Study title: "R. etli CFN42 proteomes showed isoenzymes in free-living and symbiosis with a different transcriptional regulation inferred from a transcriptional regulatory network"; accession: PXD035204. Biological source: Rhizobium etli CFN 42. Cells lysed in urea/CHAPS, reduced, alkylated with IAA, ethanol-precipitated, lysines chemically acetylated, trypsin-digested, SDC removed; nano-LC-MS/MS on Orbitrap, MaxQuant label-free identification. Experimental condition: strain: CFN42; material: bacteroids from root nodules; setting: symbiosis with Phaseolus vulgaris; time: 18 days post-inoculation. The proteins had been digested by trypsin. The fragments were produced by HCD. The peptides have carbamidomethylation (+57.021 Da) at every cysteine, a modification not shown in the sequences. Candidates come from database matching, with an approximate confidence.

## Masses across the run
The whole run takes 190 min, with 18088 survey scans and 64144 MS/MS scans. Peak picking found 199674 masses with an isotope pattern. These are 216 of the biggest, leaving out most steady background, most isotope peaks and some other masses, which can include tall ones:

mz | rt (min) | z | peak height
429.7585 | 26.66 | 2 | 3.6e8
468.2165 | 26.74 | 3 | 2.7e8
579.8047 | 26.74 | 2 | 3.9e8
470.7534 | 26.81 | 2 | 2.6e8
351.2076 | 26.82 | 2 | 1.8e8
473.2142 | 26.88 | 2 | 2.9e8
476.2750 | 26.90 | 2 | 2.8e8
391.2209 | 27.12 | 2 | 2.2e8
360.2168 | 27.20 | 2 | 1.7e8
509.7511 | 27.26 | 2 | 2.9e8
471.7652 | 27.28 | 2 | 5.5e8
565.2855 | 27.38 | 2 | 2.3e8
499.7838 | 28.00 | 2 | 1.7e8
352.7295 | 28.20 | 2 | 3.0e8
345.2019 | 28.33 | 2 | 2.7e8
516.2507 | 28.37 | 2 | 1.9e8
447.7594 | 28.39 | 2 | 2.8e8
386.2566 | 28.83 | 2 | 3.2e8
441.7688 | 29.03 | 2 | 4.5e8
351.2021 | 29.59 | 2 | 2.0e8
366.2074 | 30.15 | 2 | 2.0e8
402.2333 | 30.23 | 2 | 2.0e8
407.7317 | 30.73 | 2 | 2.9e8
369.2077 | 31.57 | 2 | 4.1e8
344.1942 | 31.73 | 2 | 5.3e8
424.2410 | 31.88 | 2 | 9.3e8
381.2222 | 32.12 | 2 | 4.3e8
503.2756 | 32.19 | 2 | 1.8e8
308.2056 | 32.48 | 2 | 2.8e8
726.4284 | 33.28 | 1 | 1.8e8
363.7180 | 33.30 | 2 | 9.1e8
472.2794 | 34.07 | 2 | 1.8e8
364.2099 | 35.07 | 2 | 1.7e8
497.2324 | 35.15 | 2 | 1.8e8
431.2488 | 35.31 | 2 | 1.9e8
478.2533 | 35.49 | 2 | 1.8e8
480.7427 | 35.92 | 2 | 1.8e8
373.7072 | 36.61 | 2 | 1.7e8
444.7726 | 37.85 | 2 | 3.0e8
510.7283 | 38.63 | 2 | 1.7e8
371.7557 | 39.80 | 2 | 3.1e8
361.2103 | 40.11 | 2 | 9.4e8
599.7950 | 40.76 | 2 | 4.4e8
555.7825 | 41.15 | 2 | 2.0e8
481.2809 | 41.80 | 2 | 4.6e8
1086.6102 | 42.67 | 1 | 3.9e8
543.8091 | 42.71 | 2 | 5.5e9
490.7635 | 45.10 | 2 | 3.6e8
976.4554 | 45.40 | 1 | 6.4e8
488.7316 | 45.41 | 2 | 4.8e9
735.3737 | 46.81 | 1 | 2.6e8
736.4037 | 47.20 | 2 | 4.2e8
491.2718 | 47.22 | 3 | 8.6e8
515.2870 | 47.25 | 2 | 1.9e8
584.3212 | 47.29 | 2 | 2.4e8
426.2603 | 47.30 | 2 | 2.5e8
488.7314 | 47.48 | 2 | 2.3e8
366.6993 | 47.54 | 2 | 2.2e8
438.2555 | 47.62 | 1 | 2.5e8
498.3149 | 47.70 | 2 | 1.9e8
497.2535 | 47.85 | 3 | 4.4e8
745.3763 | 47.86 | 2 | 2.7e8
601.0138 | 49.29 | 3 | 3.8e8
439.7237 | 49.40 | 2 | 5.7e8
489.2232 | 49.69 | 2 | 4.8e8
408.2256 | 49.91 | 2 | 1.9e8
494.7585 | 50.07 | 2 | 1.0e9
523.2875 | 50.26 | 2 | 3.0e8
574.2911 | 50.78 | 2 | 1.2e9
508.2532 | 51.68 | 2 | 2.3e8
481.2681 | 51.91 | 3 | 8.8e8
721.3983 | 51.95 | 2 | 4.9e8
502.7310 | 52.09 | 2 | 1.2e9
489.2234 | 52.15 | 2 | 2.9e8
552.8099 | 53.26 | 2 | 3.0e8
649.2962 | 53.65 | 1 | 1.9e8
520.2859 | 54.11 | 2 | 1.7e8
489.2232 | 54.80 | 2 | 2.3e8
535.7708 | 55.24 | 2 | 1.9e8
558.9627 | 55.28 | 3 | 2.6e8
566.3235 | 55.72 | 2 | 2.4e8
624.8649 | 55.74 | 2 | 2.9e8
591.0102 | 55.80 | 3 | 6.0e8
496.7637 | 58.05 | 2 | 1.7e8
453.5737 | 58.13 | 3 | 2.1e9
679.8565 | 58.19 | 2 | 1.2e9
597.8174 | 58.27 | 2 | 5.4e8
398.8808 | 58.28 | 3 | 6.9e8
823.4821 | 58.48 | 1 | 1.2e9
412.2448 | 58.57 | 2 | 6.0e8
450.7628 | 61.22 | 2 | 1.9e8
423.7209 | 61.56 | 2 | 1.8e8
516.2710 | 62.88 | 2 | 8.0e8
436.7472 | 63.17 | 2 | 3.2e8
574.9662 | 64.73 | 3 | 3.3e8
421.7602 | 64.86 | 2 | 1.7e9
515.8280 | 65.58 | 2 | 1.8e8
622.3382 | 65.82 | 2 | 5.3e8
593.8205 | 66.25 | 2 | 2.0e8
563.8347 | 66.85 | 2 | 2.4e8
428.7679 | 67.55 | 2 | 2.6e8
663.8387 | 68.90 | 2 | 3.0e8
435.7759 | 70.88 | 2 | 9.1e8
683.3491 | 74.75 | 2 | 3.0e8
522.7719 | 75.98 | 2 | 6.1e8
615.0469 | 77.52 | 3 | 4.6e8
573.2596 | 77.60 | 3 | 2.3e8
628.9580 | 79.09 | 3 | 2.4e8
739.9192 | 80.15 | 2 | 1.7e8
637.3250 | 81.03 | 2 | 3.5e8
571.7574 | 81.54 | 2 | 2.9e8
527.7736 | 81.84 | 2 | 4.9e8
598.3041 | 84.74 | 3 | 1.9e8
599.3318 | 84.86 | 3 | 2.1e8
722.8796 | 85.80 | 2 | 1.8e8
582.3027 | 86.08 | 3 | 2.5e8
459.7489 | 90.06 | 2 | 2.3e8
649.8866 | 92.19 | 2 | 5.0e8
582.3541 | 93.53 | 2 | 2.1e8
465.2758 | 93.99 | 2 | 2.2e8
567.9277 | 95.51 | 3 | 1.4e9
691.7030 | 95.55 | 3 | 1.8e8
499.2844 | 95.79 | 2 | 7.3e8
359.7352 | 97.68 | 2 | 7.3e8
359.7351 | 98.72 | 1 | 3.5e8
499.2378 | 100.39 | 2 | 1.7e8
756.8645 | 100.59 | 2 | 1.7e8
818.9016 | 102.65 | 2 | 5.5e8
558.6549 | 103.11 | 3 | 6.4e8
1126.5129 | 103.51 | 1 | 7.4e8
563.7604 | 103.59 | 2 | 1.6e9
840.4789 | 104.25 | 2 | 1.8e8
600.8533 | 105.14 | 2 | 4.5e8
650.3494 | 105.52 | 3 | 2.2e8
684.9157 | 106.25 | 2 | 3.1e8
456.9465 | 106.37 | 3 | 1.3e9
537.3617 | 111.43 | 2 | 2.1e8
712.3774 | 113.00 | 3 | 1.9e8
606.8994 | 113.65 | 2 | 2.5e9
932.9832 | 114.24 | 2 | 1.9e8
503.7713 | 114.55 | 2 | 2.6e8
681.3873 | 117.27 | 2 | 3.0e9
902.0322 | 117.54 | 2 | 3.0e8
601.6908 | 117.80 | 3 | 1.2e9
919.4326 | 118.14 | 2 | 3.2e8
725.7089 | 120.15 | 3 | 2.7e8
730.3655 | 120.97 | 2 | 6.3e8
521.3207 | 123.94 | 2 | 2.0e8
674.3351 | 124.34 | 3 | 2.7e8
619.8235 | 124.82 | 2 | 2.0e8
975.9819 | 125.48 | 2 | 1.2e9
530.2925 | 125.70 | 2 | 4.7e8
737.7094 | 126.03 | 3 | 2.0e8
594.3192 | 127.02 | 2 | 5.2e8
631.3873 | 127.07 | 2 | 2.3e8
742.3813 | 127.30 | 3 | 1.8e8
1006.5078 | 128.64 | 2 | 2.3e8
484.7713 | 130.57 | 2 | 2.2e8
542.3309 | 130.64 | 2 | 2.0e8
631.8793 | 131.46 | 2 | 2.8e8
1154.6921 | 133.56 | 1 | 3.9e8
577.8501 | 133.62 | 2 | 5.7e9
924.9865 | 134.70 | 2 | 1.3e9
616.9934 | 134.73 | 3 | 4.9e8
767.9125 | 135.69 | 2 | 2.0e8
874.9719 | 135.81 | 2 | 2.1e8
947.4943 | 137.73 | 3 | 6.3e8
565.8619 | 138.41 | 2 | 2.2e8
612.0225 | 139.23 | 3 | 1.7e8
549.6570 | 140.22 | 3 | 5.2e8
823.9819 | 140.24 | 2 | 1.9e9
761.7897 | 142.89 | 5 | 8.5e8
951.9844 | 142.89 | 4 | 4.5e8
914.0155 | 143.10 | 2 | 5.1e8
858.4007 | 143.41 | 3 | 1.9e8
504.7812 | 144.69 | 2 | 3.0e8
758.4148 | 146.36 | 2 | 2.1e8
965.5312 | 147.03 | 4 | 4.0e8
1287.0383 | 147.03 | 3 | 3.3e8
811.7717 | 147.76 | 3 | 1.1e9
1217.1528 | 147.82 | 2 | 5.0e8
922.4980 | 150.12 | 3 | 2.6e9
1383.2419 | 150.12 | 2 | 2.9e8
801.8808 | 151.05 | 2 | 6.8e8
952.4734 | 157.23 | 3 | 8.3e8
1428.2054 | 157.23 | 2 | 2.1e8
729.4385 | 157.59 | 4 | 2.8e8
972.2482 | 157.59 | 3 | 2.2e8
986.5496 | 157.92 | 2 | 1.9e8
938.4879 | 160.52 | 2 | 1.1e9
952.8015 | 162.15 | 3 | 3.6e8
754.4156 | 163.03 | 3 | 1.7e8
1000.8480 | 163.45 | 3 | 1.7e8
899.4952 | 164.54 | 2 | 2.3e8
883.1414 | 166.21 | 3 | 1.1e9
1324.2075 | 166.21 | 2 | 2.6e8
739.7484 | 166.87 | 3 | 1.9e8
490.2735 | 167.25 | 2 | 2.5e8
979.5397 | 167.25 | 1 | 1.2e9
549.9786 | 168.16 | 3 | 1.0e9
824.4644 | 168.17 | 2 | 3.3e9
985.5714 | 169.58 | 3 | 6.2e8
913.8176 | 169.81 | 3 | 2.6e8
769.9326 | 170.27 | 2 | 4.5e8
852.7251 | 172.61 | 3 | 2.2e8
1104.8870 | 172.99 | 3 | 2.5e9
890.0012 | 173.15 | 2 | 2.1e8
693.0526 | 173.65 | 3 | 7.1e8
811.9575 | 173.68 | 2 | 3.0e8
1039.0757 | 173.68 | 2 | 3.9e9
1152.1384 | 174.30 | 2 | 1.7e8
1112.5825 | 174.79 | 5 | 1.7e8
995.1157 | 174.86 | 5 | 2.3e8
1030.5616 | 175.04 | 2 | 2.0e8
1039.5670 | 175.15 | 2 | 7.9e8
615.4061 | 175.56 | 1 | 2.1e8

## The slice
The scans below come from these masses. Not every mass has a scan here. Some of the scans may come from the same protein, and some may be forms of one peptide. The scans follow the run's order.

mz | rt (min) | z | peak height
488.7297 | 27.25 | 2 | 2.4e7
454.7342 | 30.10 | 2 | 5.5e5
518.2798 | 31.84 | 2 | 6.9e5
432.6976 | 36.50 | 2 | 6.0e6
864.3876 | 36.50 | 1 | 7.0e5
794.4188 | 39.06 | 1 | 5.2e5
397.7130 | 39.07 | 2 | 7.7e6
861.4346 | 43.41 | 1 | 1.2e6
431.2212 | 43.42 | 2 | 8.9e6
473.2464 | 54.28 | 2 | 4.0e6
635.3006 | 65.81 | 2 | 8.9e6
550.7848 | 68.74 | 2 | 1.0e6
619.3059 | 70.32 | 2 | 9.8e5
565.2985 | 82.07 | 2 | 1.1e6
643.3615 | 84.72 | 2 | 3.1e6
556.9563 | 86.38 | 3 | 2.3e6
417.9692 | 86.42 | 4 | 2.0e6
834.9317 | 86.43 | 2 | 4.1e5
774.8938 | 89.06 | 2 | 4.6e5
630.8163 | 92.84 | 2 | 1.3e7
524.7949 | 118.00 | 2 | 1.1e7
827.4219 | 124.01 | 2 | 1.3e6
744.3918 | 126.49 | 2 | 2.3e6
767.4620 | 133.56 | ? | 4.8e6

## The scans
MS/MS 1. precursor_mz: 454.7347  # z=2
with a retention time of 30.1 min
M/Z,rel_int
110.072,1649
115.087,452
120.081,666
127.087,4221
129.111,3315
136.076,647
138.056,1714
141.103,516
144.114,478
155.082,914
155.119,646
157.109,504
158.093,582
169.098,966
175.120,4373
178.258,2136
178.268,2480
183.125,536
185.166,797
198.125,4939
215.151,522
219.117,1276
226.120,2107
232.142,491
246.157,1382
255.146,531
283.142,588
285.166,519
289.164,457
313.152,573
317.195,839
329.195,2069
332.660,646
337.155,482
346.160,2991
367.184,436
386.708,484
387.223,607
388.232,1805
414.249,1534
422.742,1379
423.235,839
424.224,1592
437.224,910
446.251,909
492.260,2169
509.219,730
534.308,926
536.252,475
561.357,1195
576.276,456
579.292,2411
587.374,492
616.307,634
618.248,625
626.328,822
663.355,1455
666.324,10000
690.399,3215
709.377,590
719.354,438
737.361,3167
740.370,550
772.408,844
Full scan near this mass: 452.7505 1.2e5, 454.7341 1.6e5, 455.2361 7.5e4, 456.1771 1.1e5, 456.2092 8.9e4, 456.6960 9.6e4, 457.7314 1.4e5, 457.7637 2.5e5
Potential peptides:
  PANPDPAAR: 0.85
Protein: Hypothetical conserved protein (RHE_CH02382, Q2K7M4)
Peak identities: [(175.120, "y1"), (246.157, "y2"), (317.195, "y3"), (414.249, "y4"), (626.328, "y6"), (740.370, "y7"), (169.098, "b2"), (283.142, "b3"), (157.109, "y1-H2O"), (158.093, "y1-NH3"), (141.103, "a2"), (255.146, "a3")]

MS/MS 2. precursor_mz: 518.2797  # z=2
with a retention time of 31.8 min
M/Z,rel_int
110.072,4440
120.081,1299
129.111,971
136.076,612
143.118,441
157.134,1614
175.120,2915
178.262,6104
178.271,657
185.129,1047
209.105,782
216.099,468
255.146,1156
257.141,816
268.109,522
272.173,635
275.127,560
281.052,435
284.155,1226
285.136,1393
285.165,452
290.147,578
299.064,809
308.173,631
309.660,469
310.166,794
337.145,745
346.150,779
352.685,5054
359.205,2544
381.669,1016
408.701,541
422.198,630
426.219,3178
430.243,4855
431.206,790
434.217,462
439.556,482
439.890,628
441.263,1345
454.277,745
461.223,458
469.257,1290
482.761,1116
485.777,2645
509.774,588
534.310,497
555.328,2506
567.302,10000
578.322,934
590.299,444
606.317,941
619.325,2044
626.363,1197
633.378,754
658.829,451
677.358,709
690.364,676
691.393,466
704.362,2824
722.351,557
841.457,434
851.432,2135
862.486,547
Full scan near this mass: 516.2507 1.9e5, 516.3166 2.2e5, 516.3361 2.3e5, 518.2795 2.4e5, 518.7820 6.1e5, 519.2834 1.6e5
Potential peptides:
  ALFHHAPSR: 0.98
Protein: Hypothetical conserved protein (RHE_PE00054, Q2K048)
Peak identities: [(175.120, "y1"), (359.205, "y3"), (430.243, "y4"), (567.302, "y5"), (284.155, "y5²⁺"), (704.362, "y6"), (352.685, "y6²⁺"), (851.432, "y7"), (426.219, "y7²⁺"), (482.761, "y8²⁺"), (185.129, "b2"), (469.257, "b4"), (606.317, "b5"), (677.358, "b6"), (157.134, "a2"), (441.263, "a4"), (578.322, "a5"), (209.105, "int HA"), (257.141, "int FH-CO"), (275.127, "int HH"), (285.136, "int FH"), (422.198, "int FHH"), (110.072, "immonium H"), (120.081, "immonium F")]

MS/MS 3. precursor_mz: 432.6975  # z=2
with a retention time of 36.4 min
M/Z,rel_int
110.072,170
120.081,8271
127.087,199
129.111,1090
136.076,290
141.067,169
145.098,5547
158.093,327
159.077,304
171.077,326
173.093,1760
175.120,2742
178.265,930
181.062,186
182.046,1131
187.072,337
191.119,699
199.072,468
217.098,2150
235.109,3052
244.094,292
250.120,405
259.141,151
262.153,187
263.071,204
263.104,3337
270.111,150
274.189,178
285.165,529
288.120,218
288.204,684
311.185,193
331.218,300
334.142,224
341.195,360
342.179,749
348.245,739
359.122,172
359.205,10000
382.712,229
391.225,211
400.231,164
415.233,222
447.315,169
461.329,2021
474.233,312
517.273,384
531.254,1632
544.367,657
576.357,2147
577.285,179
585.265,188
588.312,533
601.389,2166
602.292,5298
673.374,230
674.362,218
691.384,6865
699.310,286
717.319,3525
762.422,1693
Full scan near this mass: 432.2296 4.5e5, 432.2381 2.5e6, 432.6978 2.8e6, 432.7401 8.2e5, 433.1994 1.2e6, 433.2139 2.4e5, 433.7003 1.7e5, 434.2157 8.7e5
Potential peptides:
  FDAGDPSR: 0.99
Protein: Probable aldehyde dehydrogenase protein (RHE_PF00534, Q2JYB3)
Peak identities: [(175.120, "y1"), (262.153, "y2"), (359.205, "y3"), (474.233, "y4"), (531.254, "y5"), (602.292, "y6"), (717.319, "y7"), (263.104, "b2"), (334.142, "b3"), (158.093, "y1-NH3"), (341.195, "y3-H2O"), (342.179, "y3-NH3"), (585.265, "y6-NH3"), (699.310, "y7-H2O"), (235.109, "a2"), (159.077, "int DA-CO"), (187.072, "int DA"), (244.094, "int DAG"), (270.111, "int GDP"), (359.122, "int DAGD"), (120.081, "immonium F")]

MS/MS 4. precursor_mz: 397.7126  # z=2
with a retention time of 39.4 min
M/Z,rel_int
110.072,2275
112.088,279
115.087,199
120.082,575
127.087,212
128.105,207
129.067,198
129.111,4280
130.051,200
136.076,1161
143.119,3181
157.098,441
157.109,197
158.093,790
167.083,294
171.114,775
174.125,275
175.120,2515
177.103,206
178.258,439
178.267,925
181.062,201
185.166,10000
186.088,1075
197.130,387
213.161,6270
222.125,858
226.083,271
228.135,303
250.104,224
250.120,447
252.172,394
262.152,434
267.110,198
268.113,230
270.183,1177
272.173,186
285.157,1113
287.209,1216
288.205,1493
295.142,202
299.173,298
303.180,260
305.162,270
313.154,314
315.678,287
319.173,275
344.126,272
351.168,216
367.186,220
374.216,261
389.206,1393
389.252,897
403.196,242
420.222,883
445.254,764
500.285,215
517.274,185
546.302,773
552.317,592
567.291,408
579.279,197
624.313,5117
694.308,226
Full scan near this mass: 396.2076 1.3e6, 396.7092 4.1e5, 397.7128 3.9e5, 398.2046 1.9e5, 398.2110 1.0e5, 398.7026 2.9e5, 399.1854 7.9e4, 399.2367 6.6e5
Potential peptides:
  AVGFTGSR: 0.99
Protein: Probable aldehyde dehydrogenase protein (RHE_PF00534, Q2JYB3)
Peak identities: [(175.120, "y1"), (262.152, "y2"), (319.173, "y3"), (420.222, "y4"), (567.291, "y5"), (624.313, "y6"), (171.114, "b2"), (228.135, "b3"), (157.109, "y1-H2O"), (158.093, "y1-NH3"), (403.196, "y4-NH3"), (143.119, "a2"), (112.088, "immonium R-NH3"), (120.082, "immonium F")]

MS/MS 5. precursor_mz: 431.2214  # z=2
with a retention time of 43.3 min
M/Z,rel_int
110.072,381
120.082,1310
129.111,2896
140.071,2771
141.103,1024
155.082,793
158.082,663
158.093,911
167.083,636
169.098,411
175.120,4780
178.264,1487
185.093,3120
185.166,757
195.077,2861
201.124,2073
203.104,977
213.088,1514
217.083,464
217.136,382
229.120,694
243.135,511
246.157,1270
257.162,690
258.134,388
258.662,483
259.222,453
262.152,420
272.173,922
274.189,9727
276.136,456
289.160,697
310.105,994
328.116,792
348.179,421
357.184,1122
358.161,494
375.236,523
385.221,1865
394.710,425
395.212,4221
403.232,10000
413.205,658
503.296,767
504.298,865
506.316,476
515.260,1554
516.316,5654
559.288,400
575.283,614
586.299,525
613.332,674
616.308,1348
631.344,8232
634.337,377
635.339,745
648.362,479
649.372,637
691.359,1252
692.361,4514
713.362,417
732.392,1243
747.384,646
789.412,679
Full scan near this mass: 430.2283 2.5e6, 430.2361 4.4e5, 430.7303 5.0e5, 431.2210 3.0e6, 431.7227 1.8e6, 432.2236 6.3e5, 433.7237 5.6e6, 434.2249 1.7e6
Potential peptides:
  ETDLEVR: 0.99
Protein: Probable aldehyde dehydrogenase protein (RHE_PF00534, Q2JYB3)
Peak identities: [(175.120, "y1"), (274.189, "y2"), (403.232, "y3"), (516.316, "y4"), (258.662, "y4²⁺"), (631.344, "y5"), (732.392, "y6"), (158.093, "y1-NH3"), (257.162, "y2-NH3"), (385.221, "y3-H2O"), (613.332, "y5-H2O"), (213.088, "b2-H2O"), (328.116, "b3-H2O"), (203.104, "a2"), (201.124, "int DL-CO"), (217.083, "int TD"), (229.120, "int DL"), (243.135, "int LE"), (358.161, "int DLE")]
Further peaks fit a co-eluting peptide: APGMQISR, charge 2, m/z 430.23; its peaks: b2 169.098, y2 262.152, y3 375.236, y4 503.296, y5 634.337, y6 691.359

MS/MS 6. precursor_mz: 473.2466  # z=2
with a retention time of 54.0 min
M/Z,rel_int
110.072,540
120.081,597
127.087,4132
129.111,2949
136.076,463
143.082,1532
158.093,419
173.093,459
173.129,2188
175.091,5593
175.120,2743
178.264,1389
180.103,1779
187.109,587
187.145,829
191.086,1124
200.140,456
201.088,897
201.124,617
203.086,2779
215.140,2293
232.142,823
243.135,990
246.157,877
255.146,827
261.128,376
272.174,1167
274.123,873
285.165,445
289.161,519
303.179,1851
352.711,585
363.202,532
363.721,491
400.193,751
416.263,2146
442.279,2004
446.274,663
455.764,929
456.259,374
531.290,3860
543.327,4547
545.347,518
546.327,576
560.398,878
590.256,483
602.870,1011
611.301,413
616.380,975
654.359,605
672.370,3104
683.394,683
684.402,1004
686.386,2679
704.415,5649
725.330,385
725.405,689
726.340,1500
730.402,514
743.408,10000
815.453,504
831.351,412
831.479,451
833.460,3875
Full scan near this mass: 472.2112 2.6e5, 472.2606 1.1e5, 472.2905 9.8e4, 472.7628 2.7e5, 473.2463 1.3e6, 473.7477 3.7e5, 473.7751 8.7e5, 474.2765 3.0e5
Potential peptides:
  AMAETGLPR: 0.99
Protein: Probable aldehyde dehydrogenase protein (RHE_PF00534, Q2JYB3)
Peak identities: [(175.120, "y1"), (272.174, "y2"), (442.279, "y4"), (543.327, "y5"), (672.370, "y6"), (743.408, "y7"), (203.086, "b2"), (274.123, "b3"), (158.093, "y1-NH3"), (255.146, "y2-NH3"), (654.359, "y6-H2O"), (363.202, "y7-H2O²⁺"), (175.091, "a2")]

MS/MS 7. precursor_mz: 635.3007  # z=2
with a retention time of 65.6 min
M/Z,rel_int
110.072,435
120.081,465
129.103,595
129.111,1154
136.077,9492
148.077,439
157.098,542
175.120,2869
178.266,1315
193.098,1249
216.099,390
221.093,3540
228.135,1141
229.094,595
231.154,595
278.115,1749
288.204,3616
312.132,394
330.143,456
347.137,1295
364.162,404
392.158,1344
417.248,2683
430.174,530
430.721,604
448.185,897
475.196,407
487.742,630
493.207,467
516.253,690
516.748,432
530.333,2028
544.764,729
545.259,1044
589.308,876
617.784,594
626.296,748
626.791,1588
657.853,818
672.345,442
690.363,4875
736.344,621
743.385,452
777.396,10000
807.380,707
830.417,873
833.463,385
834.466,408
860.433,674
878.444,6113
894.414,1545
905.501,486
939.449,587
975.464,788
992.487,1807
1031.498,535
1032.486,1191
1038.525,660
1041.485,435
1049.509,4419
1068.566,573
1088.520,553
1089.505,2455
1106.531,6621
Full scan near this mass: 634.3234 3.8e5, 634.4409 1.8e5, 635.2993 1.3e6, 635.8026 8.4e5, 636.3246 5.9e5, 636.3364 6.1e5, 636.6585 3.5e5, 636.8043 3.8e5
Potential peptides:
  YGGNTSCIEIR: 0.99
Protein: Hypothetical conserved protein (RHE_PE00054, Q2K048)
Peak identities: [(175.120, "y1"), (288.204, "y2"), (417.248, "y3"), (530.333, "y4"), (690.363, "y5"), (777.396, "y6"), (878.444, "y7"), (992.487, "y8"), (1049.509, "y9"), (1106.531, "y10"), (221.093, "b2"), (278.115, "b3"), (392.158, "b4"), (493.207, "b5"), (860.433, "y7-H2O"), (430.721, "y7-H2O²⁺"), (975.464, "y8-NH3"), (487.742, "y8-H2O²⁺"), (1031.498, "y9-H2O"), (1032.486, "y9-NH3"), (516.253, "y9-H2O²⁺"), (516.748, "y9-NH3²⁺"), (1088.520, "y10-H2O"), (1089.505, "y10-NH3"), (544.764, "y10-H2O²⁺"), (545.259, "y10-NH3²⁺"), (475.196, "b5-H2O"), (193.098, "a2"), (364.162, "a4"), (626.296, "precursor-H2O²⁺"), (626.791, "precursor-NH3²⁺"), (216.099, "int NT"), (229.094, "int GGN"), (330.143, "int GGNT"), (136.077, "immonium Y")]

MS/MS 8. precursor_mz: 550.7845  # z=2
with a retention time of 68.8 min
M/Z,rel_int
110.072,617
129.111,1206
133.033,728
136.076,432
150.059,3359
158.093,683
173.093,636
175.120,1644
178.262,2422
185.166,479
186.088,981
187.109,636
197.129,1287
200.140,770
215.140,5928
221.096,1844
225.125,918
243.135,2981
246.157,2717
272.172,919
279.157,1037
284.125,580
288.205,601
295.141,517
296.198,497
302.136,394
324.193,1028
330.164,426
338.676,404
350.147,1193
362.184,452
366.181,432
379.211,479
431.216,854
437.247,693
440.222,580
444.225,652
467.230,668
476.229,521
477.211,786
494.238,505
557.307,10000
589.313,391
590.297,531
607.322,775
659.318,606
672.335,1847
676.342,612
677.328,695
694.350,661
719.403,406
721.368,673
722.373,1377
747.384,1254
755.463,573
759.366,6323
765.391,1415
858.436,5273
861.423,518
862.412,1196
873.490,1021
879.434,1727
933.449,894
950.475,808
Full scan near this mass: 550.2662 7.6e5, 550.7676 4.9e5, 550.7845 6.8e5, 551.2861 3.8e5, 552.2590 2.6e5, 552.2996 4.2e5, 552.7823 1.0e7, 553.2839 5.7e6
Potential peptides:
  EIVSDPVDAR: 0.99
Protein: Probable acetyltransferase protein (RHE_CH00121, Q2KDZ0)
Peak identities: [(175.120, "y1"), (246.157, "y2"), (557.307, "y5"), (279.157, "y5²⁺"), (672.335, "y6"), (759.366, "y7"), (858.436, "y8"), (243.135, "b2"), (158.093, "y1-NH3"), (225.125, "b2-H2O"), (324.193, "b3-H2O"), (722.373, "b7-H2O"), (215.140, "a2"), (187.109, "int VS"), (197.129, "int PV"), (284.125, "int VSD-H2O"), (302.136, "int VSD")]

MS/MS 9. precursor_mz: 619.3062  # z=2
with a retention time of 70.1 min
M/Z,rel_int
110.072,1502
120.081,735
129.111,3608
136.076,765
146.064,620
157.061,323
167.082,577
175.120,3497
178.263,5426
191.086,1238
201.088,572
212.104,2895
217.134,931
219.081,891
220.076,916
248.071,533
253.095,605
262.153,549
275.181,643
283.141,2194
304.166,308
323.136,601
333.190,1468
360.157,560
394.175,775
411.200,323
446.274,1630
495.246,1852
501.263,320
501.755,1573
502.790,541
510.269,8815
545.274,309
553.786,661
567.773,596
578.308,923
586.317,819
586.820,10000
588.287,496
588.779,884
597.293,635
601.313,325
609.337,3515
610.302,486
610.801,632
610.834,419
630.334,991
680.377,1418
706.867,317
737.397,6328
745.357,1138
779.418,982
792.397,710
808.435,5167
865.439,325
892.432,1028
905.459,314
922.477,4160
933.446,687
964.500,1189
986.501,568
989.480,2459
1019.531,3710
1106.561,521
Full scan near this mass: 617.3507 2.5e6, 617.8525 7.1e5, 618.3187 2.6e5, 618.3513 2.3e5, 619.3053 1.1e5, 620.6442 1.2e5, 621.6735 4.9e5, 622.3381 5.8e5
Potential peptides:
  MSPNAGAYIASR: 0.99
Protein: Hypothetical conserved protein (RHE_CH02382, Q2K7M4)
Peak identities: [(175.120, "y1"), (262.153, "y2"), (333.190, "y3"), (446.274, "y4"), (609.337, "y5"), (680.377, "y6"), (737.397, "y7"), (808.435, "y8"), (922.477, "y9"), (1019.531, "y10"), (510.269, "y10²⁺"), (1106.561, "y11"), (553.786, "y11²⁺"), (219.081, "b2"), (905.459, "y9-NH3"), (501.263, "y10-H2O²⁺"), (501.755, "y10-NH3²⁺"), (545.274, "y11-NH3²⁺"), (191.086, "a2"), (610.302, "precursor-H2O²⁺"), (212.104, "int PN"), (283.141, "int PNA"), (411.200, "int PNAGA"), (136.076, "immonium Y"), (610.801, "precursor-H2O²⁺ isotope")]

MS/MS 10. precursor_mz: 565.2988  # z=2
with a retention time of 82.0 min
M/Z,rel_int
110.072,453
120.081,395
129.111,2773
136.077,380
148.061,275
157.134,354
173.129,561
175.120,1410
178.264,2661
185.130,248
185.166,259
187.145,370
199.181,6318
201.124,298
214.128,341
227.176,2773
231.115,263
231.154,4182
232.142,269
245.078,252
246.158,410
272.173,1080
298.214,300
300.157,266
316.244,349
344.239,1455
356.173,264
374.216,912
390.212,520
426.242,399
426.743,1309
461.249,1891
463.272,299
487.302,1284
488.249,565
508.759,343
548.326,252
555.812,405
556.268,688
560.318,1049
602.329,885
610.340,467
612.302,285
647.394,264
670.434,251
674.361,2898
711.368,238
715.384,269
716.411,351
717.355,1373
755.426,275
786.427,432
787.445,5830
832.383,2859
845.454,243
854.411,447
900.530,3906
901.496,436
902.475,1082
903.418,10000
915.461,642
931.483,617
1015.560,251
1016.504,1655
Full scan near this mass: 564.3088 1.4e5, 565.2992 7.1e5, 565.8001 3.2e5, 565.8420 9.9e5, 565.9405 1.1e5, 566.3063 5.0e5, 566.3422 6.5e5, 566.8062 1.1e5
Potential peptides:
  LLADDDLGAAR: 0.99
Protein: Probable acetyltransferase protein (RHE_CH00121, Q2KDZ0)
Peak identities: [(175.120, "y1"), (246.158, "y2"), (374.216, "y4"), (487.302, "y5"), (602.329, "y6"), (717.355, "y7"), (832.383, "y8"), (903.418, "y9"), (1016.504, "y10"), (508.759, "y10²⁺"), (227.176, "b2"), (298.214, "b3"), (199.181, "a2"), (157.134, "int LA-CO"), (185.130, "int LA"), (300.157, "int LAD")]

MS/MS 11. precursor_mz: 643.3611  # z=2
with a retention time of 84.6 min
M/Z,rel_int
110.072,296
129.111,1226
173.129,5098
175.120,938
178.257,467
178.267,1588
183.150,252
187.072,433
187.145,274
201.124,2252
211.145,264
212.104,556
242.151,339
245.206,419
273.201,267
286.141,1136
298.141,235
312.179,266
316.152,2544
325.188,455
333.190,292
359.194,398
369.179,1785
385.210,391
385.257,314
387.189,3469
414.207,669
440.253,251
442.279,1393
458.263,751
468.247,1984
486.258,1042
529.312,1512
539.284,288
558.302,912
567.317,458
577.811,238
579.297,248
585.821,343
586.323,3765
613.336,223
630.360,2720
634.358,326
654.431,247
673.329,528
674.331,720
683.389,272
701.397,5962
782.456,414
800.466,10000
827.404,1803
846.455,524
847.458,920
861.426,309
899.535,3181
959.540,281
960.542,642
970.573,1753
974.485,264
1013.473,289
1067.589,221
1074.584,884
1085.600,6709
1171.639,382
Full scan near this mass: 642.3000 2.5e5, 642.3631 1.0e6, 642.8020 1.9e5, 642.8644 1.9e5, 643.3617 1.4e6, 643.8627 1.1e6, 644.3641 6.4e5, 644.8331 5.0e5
Potential peptides:
  TVDAVVATSGPIR: 0.99
Protein: 3-oxoacyl-(Acyl carrier protein) reductase protein (fabG1, Q2KBX0)
Peak identities: [(175.120, "y1"), (385.257, "y3"), (442.279, "y4"), (529.312, "y5"), (630.360, "y6"), (701.397, "y7"), (800.466, "y8"), (899.535, "y9"), (970.573, "y10"), (1085.600, "y11"), (201.124, "b2"), (316.152, "b3"), (387.189, "b4"), (486.258, "b5"), (613.336, "y6-NH3"), (683.389, "y7-H2O"), (782.456, "y8-H2O"), (1067.589, "y11-H2O"), (298.141, "b3-H2O"), (369.179, "b4-H2O"), (468.247, "b5-H2O"), (567.317, "b6-H2O"), (173.129, "a2"), (359.194, "a4"), (458.263, "a5"), (634.358, "precursor-H2O²⁺"), (183.150, "int PI-CO"), (187.072, "int DA"), (211.145, "int PI"), (286.141, "int VDA"), (385.210, "int VDAV")]

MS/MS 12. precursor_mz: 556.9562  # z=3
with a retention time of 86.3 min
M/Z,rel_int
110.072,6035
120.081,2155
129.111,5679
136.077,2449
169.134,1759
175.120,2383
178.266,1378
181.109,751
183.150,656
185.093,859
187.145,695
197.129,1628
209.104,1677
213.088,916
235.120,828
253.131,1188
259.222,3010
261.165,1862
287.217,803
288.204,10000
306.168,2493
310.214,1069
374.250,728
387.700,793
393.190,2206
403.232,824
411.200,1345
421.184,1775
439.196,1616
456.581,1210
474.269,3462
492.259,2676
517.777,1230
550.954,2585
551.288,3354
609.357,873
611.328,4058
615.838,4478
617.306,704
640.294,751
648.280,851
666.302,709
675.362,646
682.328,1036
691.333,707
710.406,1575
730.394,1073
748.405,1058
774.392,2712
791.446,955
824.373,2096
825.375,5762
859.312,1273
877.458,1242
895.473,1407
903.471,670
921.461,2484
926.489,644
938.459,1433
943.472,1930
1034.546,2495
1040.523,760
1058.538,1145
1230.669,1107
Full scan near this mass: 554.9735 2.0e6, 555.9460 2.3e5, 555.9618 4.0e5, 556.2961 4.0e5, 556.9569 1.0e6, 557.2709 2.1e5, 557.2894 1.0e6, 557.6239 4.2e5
Potential peptides:
  ETAHPVLFYHADLR: 0.99
Protein: 3-oxoacyl-(Acyl carrier protein) reductase protein (fabG1, Q2KBX0)
Peak identities: [(175.120, "y1"), (288.204, "y2"), (403.232, "y3"), (474.269, "y4"), (611.328, "y5"), (306.168, "y5²⁺"), (774.392, "y6"), (387.700, "y6²⁺"), (921.461, "y7"), (1034.546, "y8"), (517.777, "y8²⁺"), (1230.669, "y10"), (615.838, "y10²⁺"), (456.581, "y11³⁺"), (439.196, "b4"), (748.405, "b7"), (895.473, "b8"), (1058.538, "b9"), (691.333, "b12²⁺"), (675.362, "y11-H2O²⁺"), (213.088, "b2-H2O"), (421.184, "b4-H2O"), (617.306, "b6-H2O"), (730.394, "b7-H2O"), (877.458, "b8-H2O"), (1040.523, "b9-H2O"), (682.328, "b12-H2O²⁺"), (411.200, "a4"), (550.954, "precursor-H2O³⁺"), (169.134, "int PV-CO"), (181.109, "int AH-CO"), (197.129, "int PV"), (209.104, "int AH"), (235.120, "int HP"), (310.214, "int PVL"), (110.072, "immonium H"), (120.081, "immonium F"), (136.077, "immonium Y"), (551.288, "precursor-H2O³⁺ isotope")]

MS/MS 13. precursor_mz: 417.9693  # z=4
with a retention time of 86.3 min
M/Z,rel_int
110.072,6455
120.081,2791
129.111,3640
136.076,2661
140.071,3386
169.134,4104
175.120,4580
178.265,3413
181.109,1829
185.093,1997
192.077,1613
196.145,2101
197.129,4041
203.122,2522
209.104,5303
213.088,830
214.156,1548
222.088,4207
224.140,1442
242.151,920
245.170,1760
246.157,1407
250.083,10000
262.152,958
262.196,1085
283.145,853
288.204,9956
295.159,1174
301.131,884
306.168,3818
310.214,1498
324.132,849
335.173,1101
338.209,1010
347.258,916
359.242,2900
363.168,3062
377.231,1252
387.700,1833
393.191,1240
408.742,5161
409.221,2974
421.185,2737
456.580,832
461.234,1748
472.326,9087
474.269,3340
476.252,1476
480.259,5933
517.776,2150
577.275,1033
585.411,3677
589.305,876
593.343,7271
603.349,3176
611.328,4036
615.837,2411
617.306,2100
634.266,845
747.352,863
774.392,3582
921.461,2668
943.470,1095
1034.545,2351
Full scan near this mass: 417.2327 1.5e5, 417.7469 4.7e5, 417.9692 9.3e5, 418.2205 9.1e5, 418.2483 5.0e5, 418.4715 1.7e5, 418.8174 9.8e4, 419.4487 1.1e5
Same neutral mass as scan 12, in a different charge state and at about the same time. Shared peaks include that scan's y5²⁺, y6, y6²⁺, y7, y8, y8²⁺, y10²⁺ and y11³⁺.
Potential peptides:
  ETAHPVLFYHADLR: 0.99
Protein: 3-oxoacyl-(Acyl carrier protein) reductase protein (fabG1, Q2KBX0)
Peak identities: [(175.120, "y1"), (288.204, "y2"), (474.269, "y4"), (611.328, "y5"), (306.168, "y5²⁺"), (774.392, "y6"), (387.700, "y6²⁺"), (921.461, "y7"), (461.234, "y7²⁺"), (1034.545, "y8"), (517.776, "y8²⁺"), (615.837, "y10²⁺"), (456.580, "y11³⁺"), (480.259, "y12³⁺"), (213.088, "b2-H2O"), (421.185, "b4-H2O"), (617.306, "b6-H2O"), (310.214, "int PVL"), (324.132, "int HAD"), (110.072, "immonium H"), (120.081, "immonium F"), (136.076, "immonium Y")]

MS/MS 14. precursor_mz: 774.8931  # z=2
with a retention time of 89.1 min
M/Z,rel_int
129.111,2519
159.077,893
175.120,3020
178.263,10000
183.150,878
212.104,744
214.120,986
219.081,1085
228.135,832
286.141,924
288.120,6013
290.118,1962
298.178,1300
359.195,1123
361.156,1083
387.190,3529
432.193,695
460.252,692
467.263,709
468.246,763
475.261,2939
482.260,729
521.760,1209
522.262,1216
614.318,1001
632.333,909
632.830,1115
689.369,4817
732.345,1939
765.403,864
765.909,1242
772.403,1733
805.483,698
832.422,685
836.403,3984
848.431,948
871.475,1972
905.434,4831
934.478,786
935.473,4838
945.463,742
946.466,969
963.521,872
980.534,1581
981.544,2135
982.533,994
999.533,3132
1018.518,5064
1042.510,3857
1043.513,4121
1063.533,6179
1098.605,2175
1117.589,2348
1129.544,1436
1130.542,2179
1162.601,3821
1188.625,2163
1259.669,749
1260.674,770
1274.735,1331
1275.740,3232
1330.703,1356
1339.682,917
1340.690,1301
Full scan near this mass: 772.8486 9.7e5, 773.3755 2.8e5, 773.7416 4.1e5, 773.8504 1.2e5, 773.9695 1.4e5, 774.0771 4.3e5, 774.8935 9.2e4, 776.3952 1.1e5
Potential peptides:
  AM[Oxidation]AAAVLGTTADDVAR: 0.99
Protein: Hypothetical conserved protein (RHE_CH02382, Q2K7M4)
Peak identities: [(175.120, "y1"), (460.252, "y4"), (905.434, "y9"), (1018.518, "y10"), (1117.589, "y11"), (1188.625, "y12"), (1259.669, "y13"), (1330.703, "y14"), (219.081, "b2"), (290.118, "b3"), (361.156, "b4"), (432.193, "b5"), (467.263, "b6-CH4SO"), (1260.674, "y13 isotope")]

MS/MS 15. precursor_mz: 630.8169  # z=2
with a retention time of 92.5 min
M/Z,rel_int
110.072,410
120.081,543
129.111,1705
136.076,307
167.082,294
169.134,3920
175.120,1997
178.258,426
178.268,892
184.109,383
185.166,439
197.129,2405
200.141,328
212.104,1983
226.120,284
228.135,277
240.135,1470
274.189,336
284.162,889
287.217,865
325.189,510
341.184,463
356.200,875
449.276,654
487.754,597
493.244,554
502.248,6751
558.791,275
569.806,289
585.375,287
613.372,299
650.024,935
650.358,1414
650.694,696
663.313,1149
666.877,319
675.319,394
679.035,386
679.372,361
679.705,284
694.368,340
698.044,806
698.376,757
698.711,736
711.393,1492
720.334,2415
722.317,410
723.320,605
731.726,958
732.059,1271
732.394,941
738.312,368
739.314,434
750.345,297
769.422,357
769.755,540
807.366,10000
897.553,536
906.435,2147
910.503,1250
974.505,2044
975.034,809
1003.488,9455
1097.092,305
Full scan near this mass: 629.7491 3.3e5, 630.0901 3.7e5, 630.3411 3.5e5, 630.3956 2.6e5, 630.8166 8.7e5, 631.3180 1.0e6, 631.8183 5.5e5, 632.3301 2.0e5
Potential peptides:
  GSIPVSGPEFDR: 0.99
Protein: Hypothetical conserved protein (RHE_PE00054, Q2K048)
Peak identities: [(175.120, "y1"), (663.313, "y5"), (720.334, "y6"), (807.366, "y7"), (906.435, "y8"), (1003.488, "y9"), (502.248, "y9²⁺"), (558.791, "y10²⁺"), (493.244, "y9-H2O²⁺"), (240.135, "b3-H2O"), (169.134, "int PV-CO"), (197.129, "int PV"), (284.162, "int PVS"), (341.184, "int PVSG"), (120.081, "immonium F")]

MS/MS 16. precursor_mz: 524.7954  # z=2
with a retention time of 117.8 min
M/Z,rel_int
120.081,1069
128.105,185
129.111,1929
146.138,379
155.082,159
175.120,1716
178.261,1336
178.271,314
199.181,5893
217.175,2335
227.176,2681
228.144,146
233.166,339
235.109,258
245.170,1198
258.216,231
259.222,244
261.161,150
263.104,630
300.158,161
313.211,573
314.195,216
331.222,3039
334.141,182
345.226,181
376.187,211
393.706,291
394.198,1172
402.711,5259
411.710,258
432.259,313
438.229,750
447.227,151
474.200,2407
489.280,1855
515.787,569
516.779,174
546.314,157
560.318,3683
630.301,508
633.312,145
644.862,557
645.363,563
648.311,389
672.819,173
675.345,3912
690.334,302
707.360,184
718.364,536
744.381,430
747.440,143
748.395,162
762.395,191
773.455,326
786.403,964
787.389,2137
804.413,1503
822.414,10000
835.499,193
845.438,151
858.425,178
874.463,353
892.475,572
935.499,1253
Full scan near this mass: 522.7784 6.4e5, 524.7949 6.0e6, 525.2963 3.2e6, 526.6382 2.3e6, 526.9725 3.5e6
Potential peptides:
  LLFDAGSGLR: 0.99
Protein: Hypothetical conserved protein (RHE_PE00054, Q2K048)
Peak identities: [(175.120, "y1"), (345.226, "y3"), (432.259, "y4"), (675.345, "y7"), (822.414, "y8"), (411.710, "y8²⁺"), (935.499, "y9"), (227.176, "b2"), (874.463, "b9"), (199.181, "a2"), (515.787, "precursor-H2O²⁺"), (233.166, "int LF-CO"), (235.109, "int FD-CO"), (261.161, "int LF"), (263.104, "int FD"), (334.141, "int FDA"), (376.187, "int LFD"), (447.227, "int LFDA"), (120.081, "immonium F")]

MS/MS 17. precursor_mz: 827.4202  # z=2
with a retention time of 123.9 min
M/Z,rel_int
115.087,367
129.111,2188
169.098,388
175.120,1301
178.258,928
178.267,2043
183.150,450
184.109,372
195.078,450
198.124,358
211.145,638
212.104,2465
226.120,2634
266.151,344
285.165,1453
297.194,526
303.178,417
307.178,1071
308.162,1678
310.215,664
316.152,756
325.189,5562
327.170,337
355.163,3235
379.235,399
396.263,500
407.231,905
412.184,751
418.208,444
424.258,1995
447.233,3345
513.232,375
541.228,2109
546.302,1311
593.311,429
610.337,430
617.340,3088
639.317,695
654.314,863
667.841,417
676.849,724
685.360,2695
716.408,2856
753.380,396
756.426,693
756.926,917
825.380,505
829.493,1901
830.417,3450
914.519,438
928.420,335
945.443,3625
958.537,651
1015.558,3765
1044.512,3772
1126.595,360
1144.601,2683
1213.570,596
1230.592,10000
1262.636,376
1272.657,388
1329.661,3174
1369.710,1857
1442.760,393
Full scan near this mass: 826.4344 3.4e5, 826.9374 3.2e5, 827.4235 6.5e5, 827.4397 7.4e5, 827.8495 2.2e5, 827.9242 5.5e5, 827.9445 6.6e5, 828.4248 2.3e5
Potential peptides:
  NPLVWVDGNQINER: 0.99
Protein: Hypothetical conserved protein (RHE_CH02382, Q2K7M4)
Peak identities: [(175.120, "y1"), (418.208, "y3"), (830.417, "y7"), (945.443, "y8"), (1044.512, "y9"), (1230.592, "y10"), (1329.661, "y11"), (212.104, "b2"), (325.189, "b3"), (424.258, "b4"), (610.337, "b5"), (928.420, "y8-NH3"), (1213.570, "y10-NH3"), (195.078, "b2-NH3"), (307.178, "b3-H2O"), (308.162, "b3-NH3"), (407.231, "b4-NH3"), (593.311, "b5-NH3"), (184.109, "a2"), (297.194, "a3"), (396.263, "a4"), (183.150, "int PL-CO"), (211.145, "int PL"), (310.215, "int PLV")]

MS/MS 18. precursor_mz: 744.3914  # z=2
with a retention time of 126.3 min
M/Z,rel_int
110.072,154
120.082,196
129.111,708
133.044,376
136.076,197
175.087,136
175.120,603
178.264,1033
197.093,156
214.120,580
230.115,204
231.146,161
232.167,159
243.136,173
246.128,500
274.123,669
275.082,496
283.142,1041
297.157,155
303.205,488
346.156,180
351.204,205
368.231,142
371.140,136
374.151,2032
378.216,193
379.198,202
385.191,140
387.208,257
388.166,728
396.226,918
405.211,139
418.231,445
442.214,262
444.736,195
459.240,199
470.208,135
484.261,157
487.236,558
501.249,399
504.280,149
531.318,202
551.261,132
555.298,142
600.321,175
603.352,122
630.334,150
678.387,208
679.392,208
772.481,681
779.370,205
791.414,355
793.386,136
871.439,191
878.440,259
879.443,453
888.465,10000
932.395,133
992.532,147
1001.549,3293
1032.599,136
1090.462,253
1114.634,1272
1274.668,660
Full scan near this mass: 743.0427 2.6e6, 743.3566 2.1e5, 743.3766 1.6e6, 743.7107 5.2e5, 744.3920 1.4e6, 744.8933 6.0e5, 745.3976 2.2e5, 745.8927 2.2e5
Potential peptides:
  VNCILPGMVVTER: 0.99
Protein: 3-oxoacyl-(Acyl carrier protein) reductase protein (fabG1, Q2KBX0)
Peak identities: [(175.120, "y1"), (405.211, "y3"), (504.280, "y4"), (603.352, "y5"), (791.414, "y7"), (888.465, "y8"), (444.736, "y8²⁺"), (1001.549, "y9"), (1114.634, "y10"), (1274.668, "y11"), (214.120, "b2"), (374.151, "b3"), (487.236, "b4"), (600.321, "b5"), (387.208, "y7-H2O²⁺"), (871.439, "y8-NH3"), (197.093, "b2-NH3"), (470.208, "b4-NH3"), (346.156, "a3"), (459.240, "a4"), (246.128, "int CI-CO"), (274.123, "int CI"), (275.082, "int NC"), (385.191, "int PGMV"), (388.166, "int NCI"), (484.261, "int CILP"), (501.249, "int NCIL"), (133.044, "immonium C(cam)")]

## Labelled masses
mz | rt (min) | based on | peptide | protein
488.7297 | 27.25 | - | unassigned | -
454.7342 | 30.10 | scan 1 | PANPDPAAR | Hypothetical conserved protein (Q2K7M4)
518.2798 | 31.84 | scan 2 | ALFHHAPSR | Hypothetical conserved protein (Q2K048)
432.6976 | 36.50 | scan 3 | FDAGDPSR | Probable aldehyde dehydrogenase protein (Q2JYB3)
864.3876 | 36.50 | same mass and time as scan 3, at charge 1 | FDAGDPSR | Probable aldehyde dehydrogenase protein (Q2JYB3)
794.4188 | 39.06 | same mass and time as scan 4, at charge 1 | AVGFTGSR | Probable aldehyde dehydrogenase protein (Q2JYB3)
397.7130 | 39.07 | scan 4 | AVGFTGSR | Probable aldehyde dehydrogenase protein (Q2JYB3)
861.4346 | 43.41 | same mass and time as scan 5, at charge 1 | ETDLEVR | Probable aldehyde dehydrogenase protein (Q2JYB3)
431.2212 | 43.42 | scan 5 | ETDLEVR | Probable aldehyde dehydrogenase protein (Q2JYB3)
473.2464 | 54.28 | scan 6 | AMAETGLPR | Probable aldehyde dehydrogenase protein (Q2JYB3)
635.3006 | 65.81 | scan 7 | YGGNTSCIEIR | Hypothetical conserved protein (Q2K048)
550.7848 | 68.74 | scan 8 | EIVSDPVDAR | Probable acetyltransferase protein (Q2KDZ0)
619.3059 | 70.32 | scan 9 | MSPNAGAYIASR | Hypothetical conserved protein (Q2K7M4)
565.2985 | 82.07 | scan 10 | LLADDDLGAAR | Probable acetyltransferase protein (Q2KDZ0)
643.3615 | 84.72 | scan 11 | TVDAVVATSGPIR | fabG1
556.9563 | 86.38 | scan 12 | ETAHPVLFYHADLR | fabG1
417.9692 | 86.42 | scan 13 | ETAHPVLFYHADLR | fabG1
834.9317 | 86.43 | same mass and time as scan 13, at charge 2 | ETAHPVLFYHADLR | fabG1
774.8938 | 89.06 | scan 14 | AM[Oxidation]AAAVLGTTADDVAR | Hypothetical conserved protein (Q2K7M4)
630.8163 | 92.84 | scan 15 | GSIPVSGPEFDR | Hypothetical conserved protein (Q2K048)
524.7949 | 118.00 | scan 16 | LLFDAGSGLR | Hypothetical conserved protein (Q2K048)
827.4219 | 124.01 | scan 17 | NPLVWVDGNQINER | Hypothetical conserved protein (Q2K7M4)
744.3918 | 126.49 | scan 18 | VNCILPGMVVTER | fabG1
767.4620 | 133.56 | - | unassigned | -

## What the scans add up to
- Scans 1, 9, 14 and 17: 4 peptides of Hypothetical conserved protein (RHE_CH02382, Q2K7M4). These scans cover residues 149-162, 192-200, 254-265 and 557-572 of its 633 residues.
- Scans 2, 7, 15 and 16: 4 peptides of Hypothetical conserved protein (RHE_PE00054, Q2K048). These scans cover residues 15-37, 43-52 and 238-246 of its 276 residues.
- Scans 3, 4, 5 and 6: 4 peptides of Probable aldehyde dehydrogenase protein (RHE_PF00534, Q2JYB3). These scans cover residues 60-66, 88-96, 127-134 and 236-243 of its 507 residues.
- Scans 8 and 10: 2 peptides of Probable acetyltransferase protein (RHE_CH00121, Q2KDZ0). These scans cover residues 18-38 of its 151 residues.
- Scans 11, 12, 13 and 18: 3 peptides of 3-oxoacyl-(Acyl carrier protein) reductase protein (fabG1, Q2KBX0). These scans cover residues 60-73, 81-93 and 188-200 of its 256 residues.